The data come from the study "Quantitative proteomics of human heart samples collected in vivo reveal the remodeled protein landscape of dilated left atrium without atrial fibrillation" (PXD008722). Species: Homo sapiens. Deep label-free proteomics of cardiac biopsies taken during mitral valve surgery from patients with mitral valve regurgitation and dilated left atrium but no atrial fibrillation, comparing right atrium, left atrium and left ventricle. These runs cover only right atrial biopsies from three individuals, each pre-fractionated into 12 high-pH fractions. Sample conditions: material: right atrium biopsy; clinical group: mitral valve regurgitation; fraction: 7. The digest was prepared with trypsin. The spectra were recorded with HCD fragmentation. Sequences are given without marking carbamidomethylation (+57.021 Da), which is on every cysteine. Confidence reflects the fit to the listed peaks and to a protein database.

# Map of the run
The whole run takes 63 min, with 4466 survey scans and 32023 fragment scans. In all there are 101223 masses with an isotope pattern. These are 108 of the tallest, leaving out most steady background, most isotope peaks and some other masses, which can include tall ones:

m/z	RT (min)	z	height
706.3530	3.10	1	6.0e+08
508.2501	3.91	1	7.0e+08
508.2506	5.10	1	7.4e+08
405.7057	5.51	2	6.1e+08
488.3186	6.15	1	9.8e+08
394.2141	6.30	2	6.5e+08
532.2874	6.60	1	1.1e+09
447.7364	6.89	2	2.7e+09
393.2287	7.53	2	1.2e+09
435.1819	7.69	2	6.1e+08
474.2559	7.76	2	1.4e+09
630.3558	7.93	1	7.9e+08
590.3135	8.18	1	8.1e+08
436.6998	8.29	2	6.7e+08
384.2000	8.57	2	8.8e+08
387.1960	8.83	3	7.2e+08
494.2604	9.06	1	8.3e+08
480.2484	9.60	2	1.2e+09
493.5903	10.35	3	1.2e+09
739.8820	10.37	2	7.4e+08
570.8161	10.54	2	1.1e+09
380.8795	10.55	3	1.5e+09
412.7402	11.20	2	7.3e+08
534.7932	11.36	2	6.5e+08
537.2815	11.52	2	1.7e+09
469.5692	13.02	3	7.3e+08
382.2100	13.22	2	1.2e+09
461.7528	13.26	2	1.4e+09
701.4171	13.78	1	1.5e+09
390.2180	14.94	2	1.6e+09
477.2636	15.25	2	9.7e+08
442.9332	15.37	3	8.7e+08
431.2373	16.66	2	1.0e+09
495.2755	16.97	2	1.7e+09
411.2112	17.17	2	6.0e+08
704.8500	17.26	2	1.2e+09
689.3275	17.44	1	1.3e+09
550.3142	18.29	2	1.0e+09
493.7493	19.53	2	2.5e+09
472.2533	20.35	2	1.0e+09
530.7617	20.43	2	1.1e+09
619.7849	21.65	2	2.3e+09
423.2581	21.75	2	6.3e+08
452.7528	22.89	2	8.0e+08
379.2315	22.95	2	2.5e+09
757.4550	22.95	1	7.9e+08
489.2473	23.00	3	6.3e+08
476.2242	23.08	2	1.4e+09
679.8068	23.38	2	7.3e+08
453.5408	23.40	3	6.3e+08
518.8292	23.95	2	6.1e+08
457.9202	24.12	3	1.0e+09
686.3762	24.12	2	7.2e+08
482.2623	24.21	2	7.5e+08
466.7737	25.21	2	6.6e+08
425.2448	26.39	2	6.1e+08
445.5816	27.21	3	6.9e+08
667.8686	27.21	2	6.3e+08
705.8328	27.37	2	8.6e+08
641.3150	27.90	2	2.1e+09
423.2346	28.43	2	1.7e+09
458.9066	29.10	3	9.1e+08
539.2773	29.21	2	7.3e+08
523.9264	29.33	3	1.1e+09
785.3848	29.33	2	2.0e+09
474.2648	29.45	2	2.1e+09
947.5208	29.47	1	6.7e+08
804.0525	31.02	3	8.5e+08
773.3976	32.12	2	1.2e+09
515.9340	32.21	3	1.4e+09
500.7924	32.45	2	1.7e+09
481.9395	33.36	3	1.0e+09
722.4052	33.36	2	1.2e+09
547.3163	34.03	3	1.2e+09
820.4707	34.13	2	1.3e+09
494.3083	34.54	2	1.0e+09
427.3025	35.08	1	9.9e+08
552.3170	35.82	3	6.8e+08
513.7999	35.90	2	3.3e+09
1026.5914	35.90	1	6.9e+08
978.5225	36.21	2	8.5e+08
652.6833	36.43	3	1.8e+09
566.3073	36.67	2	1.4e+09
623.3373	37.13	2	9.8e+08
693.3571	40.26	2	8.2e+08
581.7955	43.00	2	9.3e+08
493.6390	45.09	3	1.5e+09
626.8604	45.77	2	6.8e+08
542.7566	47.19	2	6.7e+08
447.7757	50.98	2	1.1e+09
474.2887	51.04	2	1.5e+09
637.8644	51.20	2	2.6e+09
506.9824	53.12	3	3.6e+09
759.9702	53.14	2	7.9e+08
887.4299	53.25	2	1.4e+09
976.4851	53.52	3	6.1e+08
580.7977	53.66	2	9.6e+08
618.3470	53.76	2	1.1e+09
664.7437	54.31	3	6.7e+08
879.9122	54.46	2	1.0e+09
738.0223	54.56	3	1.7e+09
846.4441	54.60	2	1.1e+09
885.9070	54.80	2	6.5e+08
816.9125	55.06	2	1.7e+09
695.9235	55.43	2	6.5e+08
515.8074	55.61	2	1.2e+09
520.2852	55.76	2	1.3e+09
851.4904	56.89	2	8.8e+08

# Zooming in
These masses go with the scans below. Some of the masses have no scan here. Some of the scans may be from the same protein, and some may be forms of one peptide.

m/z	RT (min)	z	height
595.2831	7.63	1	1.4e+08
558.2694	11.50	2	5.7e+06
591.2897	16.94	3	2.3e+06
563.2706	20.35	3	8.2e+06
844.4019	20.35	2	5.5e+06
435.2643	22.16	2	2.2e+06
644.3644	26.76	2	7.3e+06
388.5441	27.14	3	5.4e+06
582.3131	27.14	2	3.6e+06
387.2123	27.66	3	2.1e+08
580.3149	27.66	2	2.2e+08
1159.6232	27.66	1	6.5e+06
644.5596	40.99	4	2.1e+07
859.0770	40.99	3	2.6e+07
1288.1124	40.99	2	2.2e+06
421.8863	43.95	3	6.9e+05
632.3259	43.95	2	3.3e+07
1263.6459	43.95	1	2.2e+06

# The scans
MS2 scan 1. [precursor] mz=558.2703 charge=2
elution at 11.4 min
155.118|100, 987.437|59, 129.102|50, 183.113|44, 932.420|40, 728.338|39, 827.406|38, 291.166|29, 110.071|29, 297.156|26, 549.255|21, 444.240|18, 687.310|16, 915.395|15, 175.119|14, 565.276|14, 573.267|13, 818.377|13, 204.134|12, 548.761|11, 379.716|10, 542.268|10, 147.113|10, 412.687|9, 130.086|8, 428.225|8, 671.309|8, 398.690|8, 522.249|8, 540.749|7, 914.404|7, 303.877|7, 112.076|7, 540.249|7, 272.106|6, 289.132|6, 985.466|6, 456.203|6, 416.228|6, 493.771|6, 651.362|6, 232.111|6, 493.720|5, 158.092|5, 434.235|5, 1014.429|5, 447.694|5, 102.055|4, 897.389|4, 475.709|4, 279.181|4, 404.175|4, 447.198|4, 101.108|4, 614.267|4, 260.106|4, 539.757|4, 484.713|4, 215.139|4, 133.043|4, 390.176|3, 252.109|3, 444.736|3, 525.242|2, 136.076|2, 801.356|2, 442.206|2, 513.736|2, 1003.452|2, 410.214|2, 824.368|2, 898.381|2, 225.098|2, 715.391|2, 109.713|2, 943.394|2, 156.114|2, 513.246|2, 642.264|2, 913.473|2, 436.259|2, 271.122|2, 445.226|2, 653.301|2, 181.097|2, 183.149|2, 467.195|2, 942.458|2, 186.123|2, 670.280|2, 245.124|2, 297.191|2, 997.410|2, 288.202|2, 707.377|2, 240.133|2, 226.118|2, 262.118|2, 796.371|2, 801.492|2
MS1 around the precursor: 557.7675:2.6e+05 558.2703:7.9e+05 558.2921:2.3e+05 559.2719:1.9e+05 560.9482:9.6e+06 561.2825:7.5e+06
Assigned peaks: 175.119 = y(1), 434.235 = y(4), 565.276 = y(5), 728.338 = y(6), 827.406 = y(7), 987.437 = y(8), 289.132 = b(2), 158.092 = y(1)-NH3, 245.124 = y(2)-NH3, 416.228 = y(4)-H2O, 271.122 = b(2)-H2O, 272.106 = b(2)-NH3, 101.108 = a(1), 467.195 = internal-YMTA, 133.043 = C(cam) immonium, 136.076 = Y immonium
Putative IDs: {"KCVYMTASR": "99%"}

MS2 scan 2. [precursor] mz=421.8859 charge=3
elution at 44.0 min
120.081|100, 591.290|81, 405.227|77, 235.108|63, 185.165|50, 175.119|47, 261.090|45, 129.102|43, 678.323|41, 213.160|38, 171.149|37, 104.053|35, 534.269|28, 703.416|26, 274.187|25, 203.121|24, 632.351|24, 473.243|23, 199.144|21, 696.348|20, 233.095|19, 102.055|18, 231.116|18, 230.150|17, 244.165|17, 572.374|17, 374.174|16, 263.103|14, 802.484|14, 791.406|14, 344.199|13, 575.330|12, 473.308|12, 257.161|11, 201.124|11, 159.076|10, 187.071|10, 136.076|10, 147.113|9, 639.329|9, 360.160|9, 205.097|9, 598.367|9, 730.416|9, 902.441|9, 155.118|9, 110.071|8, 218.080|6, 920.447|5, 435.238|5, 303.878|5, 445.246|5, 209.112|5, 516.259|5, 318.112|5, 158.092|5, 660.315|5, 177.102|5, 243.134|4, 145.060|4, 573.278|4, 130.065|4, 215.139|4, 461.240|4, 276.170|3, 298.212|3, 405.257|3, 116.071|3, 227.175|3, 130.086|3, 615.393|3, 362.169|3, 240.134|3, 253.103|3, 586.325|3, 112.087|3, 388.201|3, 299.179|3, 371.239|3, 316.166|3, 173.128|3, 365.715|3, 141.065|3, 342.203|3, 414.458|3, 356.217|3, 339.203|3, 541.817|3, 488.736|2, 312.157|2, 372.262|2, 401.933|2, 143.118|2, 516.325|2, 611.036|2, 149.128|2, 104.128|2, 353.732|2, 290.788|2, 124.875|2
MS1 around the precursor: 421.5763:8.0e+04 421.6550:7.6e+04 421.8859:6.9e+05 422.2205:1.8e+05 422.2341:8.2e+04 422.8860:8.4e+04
Assigned peaks: 175.119 = y(1), 274.187 = y(2), 405.227 = y(3), 534.269 = y(4), 591.290 = y(5), 678.323 = y(6), 791.406 = y(7), 920.447 = y(8), 213.160 = b(2), 344.199 = b(3), 473.243 = b(4), 586.325 = b(5), 158.092 = y(1)-NH3, 257.161 = y(2)-NH3, 388.201 = y(3)-NH3, 516.259 = y(4)-H2O, 573.278 = y(5)-H2O, 660.315 = y(6)-H2O, 902.441 = y(8)-H2O, 185.165 = a(2), 445.246 = a(4), 145.060 = internal-SG, 159.076 = internal-GE-CO, 173.128 = internal-LS-CO, 187.071 = internal-GE, 201.124 = internal-LS, 203.121 = internal-VM-CO, 215.139 = internal-EL-CO, 231.116 = internal-VM, 233.095 = internal-ME-CO, 243.134 = internal-EL, 261.090 = internal-ME, 318.112 = internal-GEM, 360.160 = internal-VME, 374.174 = internal-MEL, 102.055 = E immonium, 104.053 = M immonium, 112.087 = R-NH3 immonium
Putative IDs: {"LVMELSGEMVR": "99%"}

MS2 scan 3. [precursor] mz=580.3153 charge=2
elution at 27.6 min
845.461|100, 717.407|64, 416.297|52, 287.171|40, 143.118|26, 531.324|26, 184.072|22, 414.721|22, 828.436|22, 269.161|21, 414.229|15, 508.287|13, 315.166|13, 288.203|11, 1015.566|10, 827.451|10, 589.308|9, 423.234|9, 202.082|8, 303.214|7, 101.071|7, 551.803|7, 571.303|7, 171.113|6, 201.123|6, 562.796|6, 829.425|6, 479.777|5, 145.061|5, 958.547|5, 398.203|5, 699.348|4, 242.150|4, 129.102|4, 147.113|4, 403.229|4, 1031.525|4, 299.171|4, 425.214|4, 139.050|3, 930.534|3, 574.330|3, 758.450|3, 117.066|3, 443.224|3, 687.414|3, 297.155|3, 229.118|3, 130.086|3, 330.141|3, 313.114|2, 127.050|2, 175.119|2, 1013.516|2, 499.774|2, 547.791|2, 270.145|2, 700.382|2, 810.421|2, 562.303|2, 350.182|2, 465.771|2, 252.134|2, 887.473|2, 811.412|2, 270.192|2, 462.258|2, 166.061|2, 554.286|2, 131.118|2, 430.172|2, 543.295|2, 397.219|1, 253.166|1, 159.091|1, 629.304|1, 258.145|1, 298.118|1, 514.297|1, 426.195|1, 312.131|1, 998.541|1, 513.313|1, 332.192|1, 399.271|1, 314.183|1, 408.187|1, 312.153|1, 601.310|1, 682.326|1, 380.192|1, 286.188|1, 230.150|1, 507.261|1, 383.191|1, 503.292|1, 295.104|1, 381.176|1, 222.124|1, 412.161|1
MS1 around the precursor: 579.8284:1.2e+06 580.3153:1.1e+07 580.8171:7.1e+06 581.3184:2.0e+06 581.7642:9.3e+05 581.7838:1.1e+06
Assigned peaks: 147.113 = y(1), 303.214 = y(2), 416.297 = y(3), 531.324 = y(4), 717.407 = y(5), 845.461 = y(6), 423.234 = y(6)++, 958.547 = y(7), 479.777 = y(7)++, 1015.566 = y(8), 508.287 = y(8)++, 551.803 = y(9)++, 145.061 = b(2), 202.082 = b(3), 315.166 = b(4), 443.224 = b(5), 629.304 = b(6), 1013.516 = b(9), 507.261 = b(9)++, 129.102 = y(1)-H2O, 130.086 = y(1)-NH3, 286.188 = y(2)-NH3, 399.271 = y(3)-NH3, 513.313 = y(4)-H2O, 514.297 = y(4)-NH3, 700.382 = y(5)-NH3, 827.451 = y(6)-H2O, 828.436 = y(6)-NH3, 414.229 = y(6)-H2O++, 414.721 = y(6)-NH3++, 998.541 = y(8)-NH3, 499.774 = y(8)-NH3++, 543.295 = y(9)-NH3++, 127.050 = b(2)-H2O, 184.072 = b(3)-H2O, 297.155 = b(4)-H2O, 425.214 = b(5)-H2O, 426.195 = b(5)-NH3, 117.066 = a(2), 287.171 = a(4), 601.310 = a(6), 571.303 = precursor-H2O++, 143.118 = internal-GI-CO, 171.113 = internal-GI, 201.123 = internal-DL-CO, 229.118 = internal-DL, 242.150 = internal-IQ, 258.145 = internal-SGI, 270.192 = internal-LR, 299.171 = internal-GIQ, 430.172 = internal-QWD, 101.071 = Q immonium, 159.091 = W immonium
Putative IDs: {"GSGIQWDLRK": "99%"}

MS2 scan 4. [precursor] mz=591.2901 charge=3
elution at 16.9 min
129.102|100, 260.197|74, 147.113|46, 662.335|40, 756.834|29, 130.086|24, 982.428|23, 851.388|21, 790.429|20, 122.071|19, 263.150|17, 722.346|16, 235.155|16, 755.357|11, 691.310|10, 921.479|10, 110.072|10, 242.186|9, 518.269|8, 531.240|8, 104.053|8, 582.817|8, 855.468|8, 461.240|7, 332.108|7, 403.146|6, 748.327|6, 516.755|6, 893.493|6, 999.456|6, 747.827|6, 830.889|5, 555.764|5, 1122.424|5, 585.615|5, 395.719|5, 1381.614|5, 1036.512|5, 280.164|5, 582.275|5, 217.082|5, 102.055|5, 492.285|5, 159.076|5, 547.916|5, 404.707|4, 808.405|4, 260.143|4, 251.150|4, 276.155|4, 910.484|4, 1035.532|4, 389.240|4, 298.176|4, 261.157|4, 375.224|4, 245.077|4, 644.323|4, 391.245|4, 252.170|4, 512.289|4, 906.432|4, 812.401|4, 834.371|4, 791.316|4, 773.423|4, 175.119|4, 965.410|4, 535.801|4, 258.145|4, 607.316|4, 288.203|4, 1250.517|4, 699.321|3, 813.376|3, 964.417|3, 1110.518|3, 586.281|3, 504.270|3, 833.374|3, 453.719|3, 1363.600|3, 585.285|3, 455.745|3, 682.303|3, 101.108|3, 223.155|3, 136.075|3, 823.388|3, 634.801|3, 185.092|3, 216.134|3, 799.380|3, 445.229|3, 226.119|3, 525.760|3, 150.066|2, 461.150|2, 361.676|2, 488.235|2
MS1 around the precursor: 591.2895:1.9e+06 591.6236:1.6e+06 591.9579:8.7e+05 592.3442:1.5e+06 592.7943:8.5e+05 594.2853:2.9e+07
Assigned peaks: none made
Putative IDs: none found

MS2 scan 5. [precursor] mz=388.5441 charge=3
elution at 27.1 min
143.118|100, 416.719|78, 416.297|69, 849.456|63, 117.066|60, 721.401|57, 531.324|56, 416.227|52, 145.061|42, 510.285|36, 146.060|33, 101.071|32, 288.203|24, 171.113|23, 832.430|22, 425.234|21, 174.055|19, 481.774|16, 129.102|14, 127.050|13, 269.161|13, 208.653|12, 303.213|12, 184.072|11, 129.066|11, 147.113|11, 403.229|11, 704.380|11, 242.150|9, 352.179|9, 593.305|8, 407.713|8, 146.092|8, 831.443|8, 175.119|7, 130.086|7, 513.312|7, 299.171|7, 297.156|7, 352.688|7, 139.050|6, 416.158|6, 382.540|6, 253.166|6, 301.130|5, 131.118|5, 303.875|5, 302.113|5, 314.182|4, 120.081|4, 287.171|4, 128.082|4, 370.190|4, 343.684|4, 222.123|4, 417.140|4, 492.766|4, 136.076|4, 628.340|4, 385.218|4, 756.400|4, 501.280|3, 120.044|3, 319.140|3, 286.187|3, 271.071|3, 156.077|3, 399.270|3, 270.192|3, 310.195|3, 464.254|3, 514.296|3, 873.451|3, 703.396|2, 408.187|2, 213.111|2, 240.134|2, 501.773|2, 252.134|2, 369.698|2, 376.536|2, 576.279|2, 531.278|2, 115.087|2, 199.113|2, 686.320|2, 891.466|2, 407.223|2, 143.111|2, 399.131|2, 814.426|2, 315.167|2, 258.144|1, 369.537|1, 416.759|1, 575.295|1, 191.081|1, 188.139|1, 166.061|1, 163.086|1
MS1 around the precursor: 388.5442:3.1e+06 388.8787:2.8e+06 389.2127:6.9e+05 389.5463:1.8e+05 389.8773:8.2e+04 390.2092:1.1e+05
Against scan 3, this peptide measures about 3.99 Da heavier. Shared peaks include scan 3's b(2), b(4), y(1), y(2), y(3) and y(4). Moved by the same mass, divided by the ion's charge: scan 3's y(5) to 721.401, y(6) to 849.456, y(6)++ to 425.234, y(7)++ to 481.774, y(8)++ to 510.285.
Assigned peaks: 147.113 = y(1), 303.213 = y(2), 416.297 = y(3), 208.653 = y(3)++, 531.324 = y(4), 721.401 = y(5), 849.456 = y(6), 425.234 = y(6)++, 481.774 = y(7)++, 510.285 = y(8)++, 369.537 = y(9)+++, 145.061 = b(2), 315.167 = b(4), 129.102 = y(1)-H2O, 130.086 = y(1)-NH3, 286.187 = y(2)-NH3, 399.270 = y(3)-NH3, 513.312 = y(4)-H2O, 514.296 = y(4)-NH3, 352.688 = y(5)-NH3++, 831.443 = y(6)-H2O, 832.430 = y(6)-NH3, 416.227 = y(6)-H2O++, 416.719 = y(6)-NH3++, 501.280 = y(8)-H2O++, 501.773 = y(8)-NH3++, 127.050 = b(2)-H2O, 184.072 = b(3)-H2O, 297.156 = b(4)-H2O, 117.066 = a(2), 287.171 = a(4), 382.540 = precursor-H2O+++, 143.118 = internal-GI-CO, 171.113 = internal-GI, 240.134 = internal-SGI-H2O, 242.150 = internal-IQ, 258.144 = internal-SGI, 270.192 = internal-LR, 299.171 = internal-GIQ, 319.140 = internal-QW[+3.9949], 385.218 = internal-DLR, 575.295 = internal-W[+3.9949]DLR, 101.071 = Q immonium
Putative IDs: {"GSGIQW[+3.9949]DLRK": "90%"}

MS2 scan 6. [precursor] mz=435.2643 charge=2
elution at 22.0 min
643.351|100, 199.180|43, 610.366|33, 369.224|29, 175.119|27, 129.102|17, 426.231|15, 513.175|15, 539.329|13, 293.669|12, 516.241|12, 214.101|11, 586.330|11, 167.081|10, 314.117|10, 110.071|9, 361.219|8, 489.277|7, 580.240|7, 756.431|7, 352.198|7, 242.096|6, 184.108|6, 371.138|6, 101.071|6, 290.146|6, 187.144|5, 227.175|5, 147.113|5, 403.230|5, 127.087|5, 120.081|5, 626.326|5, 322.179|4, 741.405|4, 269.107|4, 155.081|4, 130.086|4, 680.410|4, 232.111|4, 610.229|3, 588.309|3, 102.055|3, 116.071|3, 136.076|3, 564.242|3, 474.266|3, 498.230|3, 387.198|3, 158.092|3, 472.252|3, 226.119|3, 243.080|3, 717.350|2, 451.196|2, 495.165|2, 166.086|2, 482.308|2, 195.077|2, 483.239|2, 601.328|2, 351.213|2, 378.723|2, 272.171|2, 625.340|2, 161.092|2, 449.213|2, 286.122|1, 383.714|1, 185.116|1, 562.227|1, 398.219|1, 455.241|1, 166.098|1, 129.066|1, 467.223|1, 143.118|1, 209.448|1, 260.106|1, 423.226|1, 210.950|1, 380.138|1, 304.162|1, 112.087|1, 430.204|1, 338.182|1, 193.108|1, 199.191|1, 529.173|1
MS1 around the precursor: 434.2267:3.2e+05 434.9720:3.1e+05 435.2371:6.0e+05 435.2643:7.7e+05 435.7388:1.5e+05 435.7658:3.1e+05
Assigned peaks: 175.119 = y(1), 361.219 = y(3), 489.277 = y(4), 586.330 = y(5), 293.669 = y(5)++, 643.351 = y(6), 322.179 = y(6)++, 756.431 = y(7), 378.723 = y(7)++, 227.175 = b(2), 158.092 = y(1)-NH3, 472.252 = y(4)-NH3, 625.340 = y(6)-H2O, 626.326 = y(6)-NH3, 199.180 = a(2), 127.087 = internal-GP-CO, 155.081 = internal-GP, 226.119 = internal-PQ, 101.071 = Q immonium, 112.087 = R-NH3 immonium
Putative IDs: {"LIGPQSVR": "99%"}

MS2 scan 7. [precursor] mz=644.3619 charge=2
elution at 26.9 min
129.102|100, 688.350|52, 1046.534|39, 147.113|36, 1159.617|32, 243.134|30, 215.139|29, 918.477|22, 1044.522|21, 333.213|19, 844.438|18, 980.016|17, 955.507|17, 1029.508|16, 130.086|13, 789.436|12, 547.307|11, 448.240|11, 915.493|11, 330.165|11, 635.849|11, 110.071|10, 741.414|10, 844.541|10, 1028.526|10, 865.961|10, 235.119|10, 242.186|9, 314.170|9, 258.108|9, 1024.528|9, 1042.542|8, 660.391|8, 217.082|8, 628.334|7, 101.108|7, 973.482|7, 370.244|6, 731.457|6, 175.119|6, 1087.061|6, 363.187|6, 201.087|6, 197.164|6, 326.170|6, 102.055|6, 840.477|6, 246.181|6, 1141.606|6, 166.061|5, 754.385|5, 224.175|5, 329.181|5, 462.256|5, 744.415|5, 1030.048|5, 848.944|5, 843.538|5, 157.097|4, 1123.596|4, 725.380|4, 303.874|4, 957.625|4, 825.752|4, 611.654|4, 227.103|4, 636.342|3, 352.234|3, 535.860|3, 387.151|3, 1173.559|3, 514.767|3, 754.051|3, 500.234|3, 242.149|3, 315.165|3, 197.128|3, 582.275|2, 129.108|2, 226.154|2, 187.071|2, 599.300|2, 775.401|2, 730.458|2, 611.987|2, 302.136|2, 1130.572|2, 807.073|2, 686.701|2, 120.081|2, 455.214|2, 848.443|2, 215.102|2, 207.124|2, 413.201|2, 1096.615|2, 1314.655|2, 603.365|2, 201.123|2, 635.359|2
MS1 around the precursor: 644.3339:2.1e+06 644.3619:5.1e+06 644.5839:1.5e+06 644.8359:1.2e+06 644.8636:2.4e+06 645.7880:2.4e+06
Assigned peaks: 147.113 = y(1), 246.181 = y(2), 333.213 = y(3), 448.240 = y(4), 547.307 = y(5), 660.391 = y(6), 789.436 = y(7), 918.477 = y(8), 1046.534 = y(9), 1159.617 = y(10), 242.186 = b(2), 370.244 = b(3), 628.334 = b(5), 741.414 = b(6), 840.477 = b(7), 955.507 = b(8), 1042.542 = b(9), 1141.606 = b(10), 129.102 = y(1)-H2O, 130.086 = y(1)-NH3, 1028.526 = y(9)-H2O, 1029.508 = y(9)-NH3, 514.767 = y(9)-H2O++, 224.175 = b(2)-H2O, 352.234 = b(3)-H2O, 1024.528 = b(9)-H2O, 1123.596 = b(10)-H2O, 101.108 = a(1), 635.359 = precursor-H2O++, 635.849 = precursor-NH3++, 302.136 = internal-VN[+0.9840]S, 387.151 = internal-QEE, 500.234 = internal-LQEE, 102.055 = E immonium
Putative IDs: {"KLQEEIVN[+0.9840]SVK": "99%"}

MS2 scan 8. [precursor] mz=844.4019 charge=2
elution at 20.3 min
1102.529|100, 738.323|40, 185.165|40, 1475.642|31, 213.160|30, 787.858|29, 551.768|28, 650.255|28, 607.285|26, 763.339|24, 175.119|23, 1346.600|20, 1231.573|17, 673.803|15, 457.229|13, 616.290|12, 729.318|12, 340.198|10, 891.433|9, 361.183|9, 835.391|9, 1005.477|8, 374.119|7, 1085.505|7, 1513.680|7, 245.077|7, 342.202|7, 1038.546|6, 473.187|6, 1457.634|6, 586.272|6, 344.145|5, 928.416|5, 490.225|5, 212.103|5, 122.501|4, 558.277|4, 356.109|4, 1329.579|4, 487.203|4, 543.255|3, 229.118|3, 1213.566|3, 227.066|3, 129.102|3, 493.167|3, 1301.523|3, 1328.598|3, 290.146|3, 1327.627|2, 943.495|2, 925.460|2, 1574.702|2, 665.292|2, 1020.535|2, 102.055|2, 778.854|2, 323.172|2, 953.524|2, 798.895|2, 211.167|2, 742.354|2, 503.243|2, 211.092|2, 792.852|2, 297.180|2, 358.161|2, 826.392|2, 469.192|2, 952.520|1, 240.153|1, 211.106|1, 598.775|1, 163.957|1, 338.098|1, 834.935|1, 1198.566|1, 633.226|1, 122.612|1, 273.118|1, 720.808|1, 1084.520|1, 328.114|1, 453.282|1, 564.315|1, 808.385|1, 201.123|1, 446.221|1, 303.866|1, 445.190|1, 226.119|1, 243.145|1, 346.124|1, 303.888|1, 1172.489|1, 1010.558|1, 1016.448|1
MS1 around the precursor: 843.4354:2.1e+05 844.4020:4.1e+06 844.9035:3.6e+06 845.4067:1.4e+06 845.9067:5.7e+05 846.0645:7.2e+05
Assigned peaks: 175.119 = y(1), 290.146 = y(2), 361.183 = y(3), 490.225 = y(4), 650.255 = y(5), 763.339 = y(6), 891.433 = y(7), 446.221 = y(7)++, 1005.477 = y(8), 503.243 = y(8)++, 1102.529 = y(9), 551.768 = y(9)++, 1231.573 = y(10), 616.290 = y(10)++, 1346.600 = y(11), 673.803 = y(11)++, 1475.642 = y(12), 738.323 = y(12)++, 1574.702 = y(13), 787.858 = y(13)++, 213.160 = b(2), 342.202 = b(3), 457.229 = b(4), 586.272 = b(5), 925.460 = b(8), 1038.546 = b(9), 1198.566 = b(10), 1327.627 = b(11), 1513.680 = b(13), 273.118 = y(2)-NH3, 633.226 = y(5)-NH3, 1084.520 = y(9)-H2O, 1085.505 = y(9)-NH3, 543.255 = y(9)-NH3++, 1213.566 = y(10)-H2O, 607.285 = y(10)-H2O++, 1328.598 = y(11)-H2O, 1329.579 = y(11)-NH3, 665.292 = y(11)-NH3++, 1457.634 = y(12)-H2O, 729.318 = y(12)-H2O++, 778.854 = y(13)-H2O++, 1020.535 = b(9)-H2O, 185.165 = a(2), 558.277 = a(5), 835.391 = precursor-H2O++, 201.123 = internal-VE-CO, 211.106 = internal-VE-H2O, 212.103 = internal-PN, 227.066 = internal-ED-H2O, 229.118 = internal-VE, 243.145 = internal-NK, 245.077 = internal-ED, 340.198 = internal-PNK, 344.145 = internal-VED, 356.109 = internal-EDE-H2O, 374.119 = internal-EDE, 453.282 = internal-PNKI, 473.187 = internal-VEDE, 742.354 = internal-PNKICE, 102.055 = E immonium
Putative IDs: {"IVEDEPNKICEADR": "99%"}

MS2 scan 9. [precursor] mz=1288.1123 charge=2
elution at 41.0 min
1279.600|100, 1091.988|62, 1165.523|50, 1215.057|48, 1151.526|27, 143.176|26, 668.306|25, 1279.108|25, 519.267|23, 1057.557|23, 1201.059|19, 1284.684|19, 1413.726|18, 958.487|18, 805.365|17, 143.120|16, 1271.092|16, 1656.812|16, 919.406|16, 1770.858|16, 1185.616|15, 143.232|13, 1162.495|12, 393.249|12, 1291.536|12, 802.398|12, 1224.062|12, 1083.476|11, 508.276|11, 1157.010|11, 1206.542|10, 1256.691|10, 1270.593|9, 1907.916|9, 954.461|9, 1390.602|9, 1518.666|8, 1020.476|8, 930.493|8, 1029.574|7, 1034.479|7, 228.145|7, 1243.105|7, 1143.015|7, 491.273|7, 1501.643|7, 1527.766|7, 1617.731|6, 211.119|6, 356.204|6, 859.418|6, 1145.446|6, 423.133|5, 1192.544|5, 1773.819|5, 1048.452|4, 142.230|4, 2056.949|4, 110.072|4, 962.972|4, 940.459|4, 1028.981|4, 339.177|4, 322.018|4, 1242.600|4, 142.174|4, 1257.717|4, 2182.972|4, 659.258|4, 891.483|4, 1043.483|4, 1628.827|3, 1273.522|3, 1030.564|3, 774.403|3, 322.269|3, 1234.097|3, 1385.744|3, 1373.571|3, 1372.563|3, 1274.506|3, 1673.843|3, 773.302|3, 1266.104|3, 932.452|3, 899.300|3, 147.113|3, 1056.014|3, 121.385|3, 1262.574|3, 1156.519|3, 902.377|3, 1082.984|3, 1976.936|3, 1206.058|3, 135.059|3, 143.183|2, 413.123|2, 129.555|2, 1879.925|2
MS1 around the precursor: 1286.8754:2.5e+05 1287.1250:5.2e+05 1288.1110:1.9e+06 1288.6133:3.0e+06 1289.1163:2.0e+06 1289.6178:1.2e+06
Assigned peaks: 147.113 = y(1), 393.249 = y(3), 508.276 = y(4), 668.306 = y(5), 805.365 = y(6), 919.406 = y(7), 1048.452 = y(8), 1162.495 = y(9), 1291.536 = y(10), 1390.602 = y(11), 1518.666 = y(12), 1617.731 = y(13), 1773.819 = y(15), 2056.949 = y(17), 1028.981 = y(17)++, 228.145 = b(2), 356.204 = b(3), 519.267 = b(4), 802.398 = b(6), 859.418 = b(7), 958.487 = b(8), 1057.557 = b(9), 1185.616 = b(10), 1284.684 = b(11), 1413.726 = b(12), 1527.766 = b(13), 1656.812 = b(14), 1770.858 = b(15), 1907.916 = b(16), 954.461 = b(16)++, 1034.479 = b(17)++, 2182.972 = b(18), 1091.988 = b(18)++, 1165.523 = b(19)++, 1215.057 = b(20)++, 902.377 = y(7)-NH3, 1273.522 = y(10)-H2O, 1274.506 = y(10)-NH3, 1373.571 = y(11)-NH3, 1501.643 = y(12)-NH3, 1020.476 = y(17)-NH3++, 211.119 = b(2)-NH3, 339.177 = b(3)-NH3, 1082.984 = b(18)-H2O++, 1083.476 = b(18)-NH3++, 1156.519 = b(19)-H2O++, 1157.010 = b(19)-NH3++, 1206.058 = b(20)-H2O++, 1206.542 = b(20)-NH3++, 491.273 = a(4), 774.403 = a(6), 930.493 = a(8), 1256.691 = a(11), 1628.827 = a(14), 1879.925 = a(16), 1279.108 = precursor-H2O++, 1279.600 = precursor-NH3++, 413.123 = internal-HCD, 423.133 = internal-CDF, 110.072 = H immonium
Putative IDs: {"ARQYPWGVVQVENENHCDFVK": "99%"}

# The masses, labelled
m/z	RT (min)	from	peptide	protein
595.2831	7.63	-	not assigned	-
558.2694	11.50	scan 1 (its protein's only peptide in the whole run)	KCVYMTASR	MRC2 (rests on one peptide)
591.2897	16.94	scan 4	not assigned	-
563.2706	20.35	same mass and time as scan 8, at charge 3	IVEDEPNKICEADR	CSE1L
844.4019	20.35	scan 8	IVEDEPNKICEADR	CSE1L
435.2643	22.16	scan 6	LIGPQSVR	NRAP
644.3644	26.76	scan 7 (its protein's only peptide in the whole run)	KLQEEIVN[+0.9840]SVK	ABCB7 (rests on one peptide)
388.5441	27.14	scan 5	GSGIQW[+3.9949]DLRK	NDUFS2
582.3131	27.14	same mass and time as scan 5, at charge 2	GSGIQW[+3.9949]DLRK	NDUFS2
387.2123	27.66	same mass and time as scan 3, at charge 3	GSGIQWDLRK	NDUFS2
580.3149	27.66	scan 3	GSGIQWDLRK	NDUFS2
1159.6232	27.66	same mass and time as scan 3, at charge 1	GSGIQWDLRK	NDUFS2
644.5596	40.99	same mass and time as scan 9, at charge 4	ARQYPWGVVQVENENHCDFVK	SEPTIN11 (or a close relative)
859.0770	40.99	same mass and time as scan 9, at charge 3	ARQYPWGVVQVENENHCDFVK	SEPTIN11 (or a close relative)
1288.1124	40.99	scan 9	ARQYPWGVVQVENENHCDFVK	SEPTIN11 (or a close relative)
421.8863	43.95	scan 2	LVMELSGEMVR	NDUFS2
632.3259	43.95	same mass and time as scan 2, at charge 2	LVMELSGEMVR	NDUFS2
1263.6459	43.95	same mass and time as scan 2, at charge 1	LVMELSGEMVR	NDUFS2

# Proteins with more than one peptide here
- Scans 2, 3 and 5: 2 peptides of NADH dehydrogenase [ubiquinone] iron-sulfur protein 2, mitochondrial (NDUFS2, O75306). These scans cover residues 97-107 and 295-304 of its 463 residues.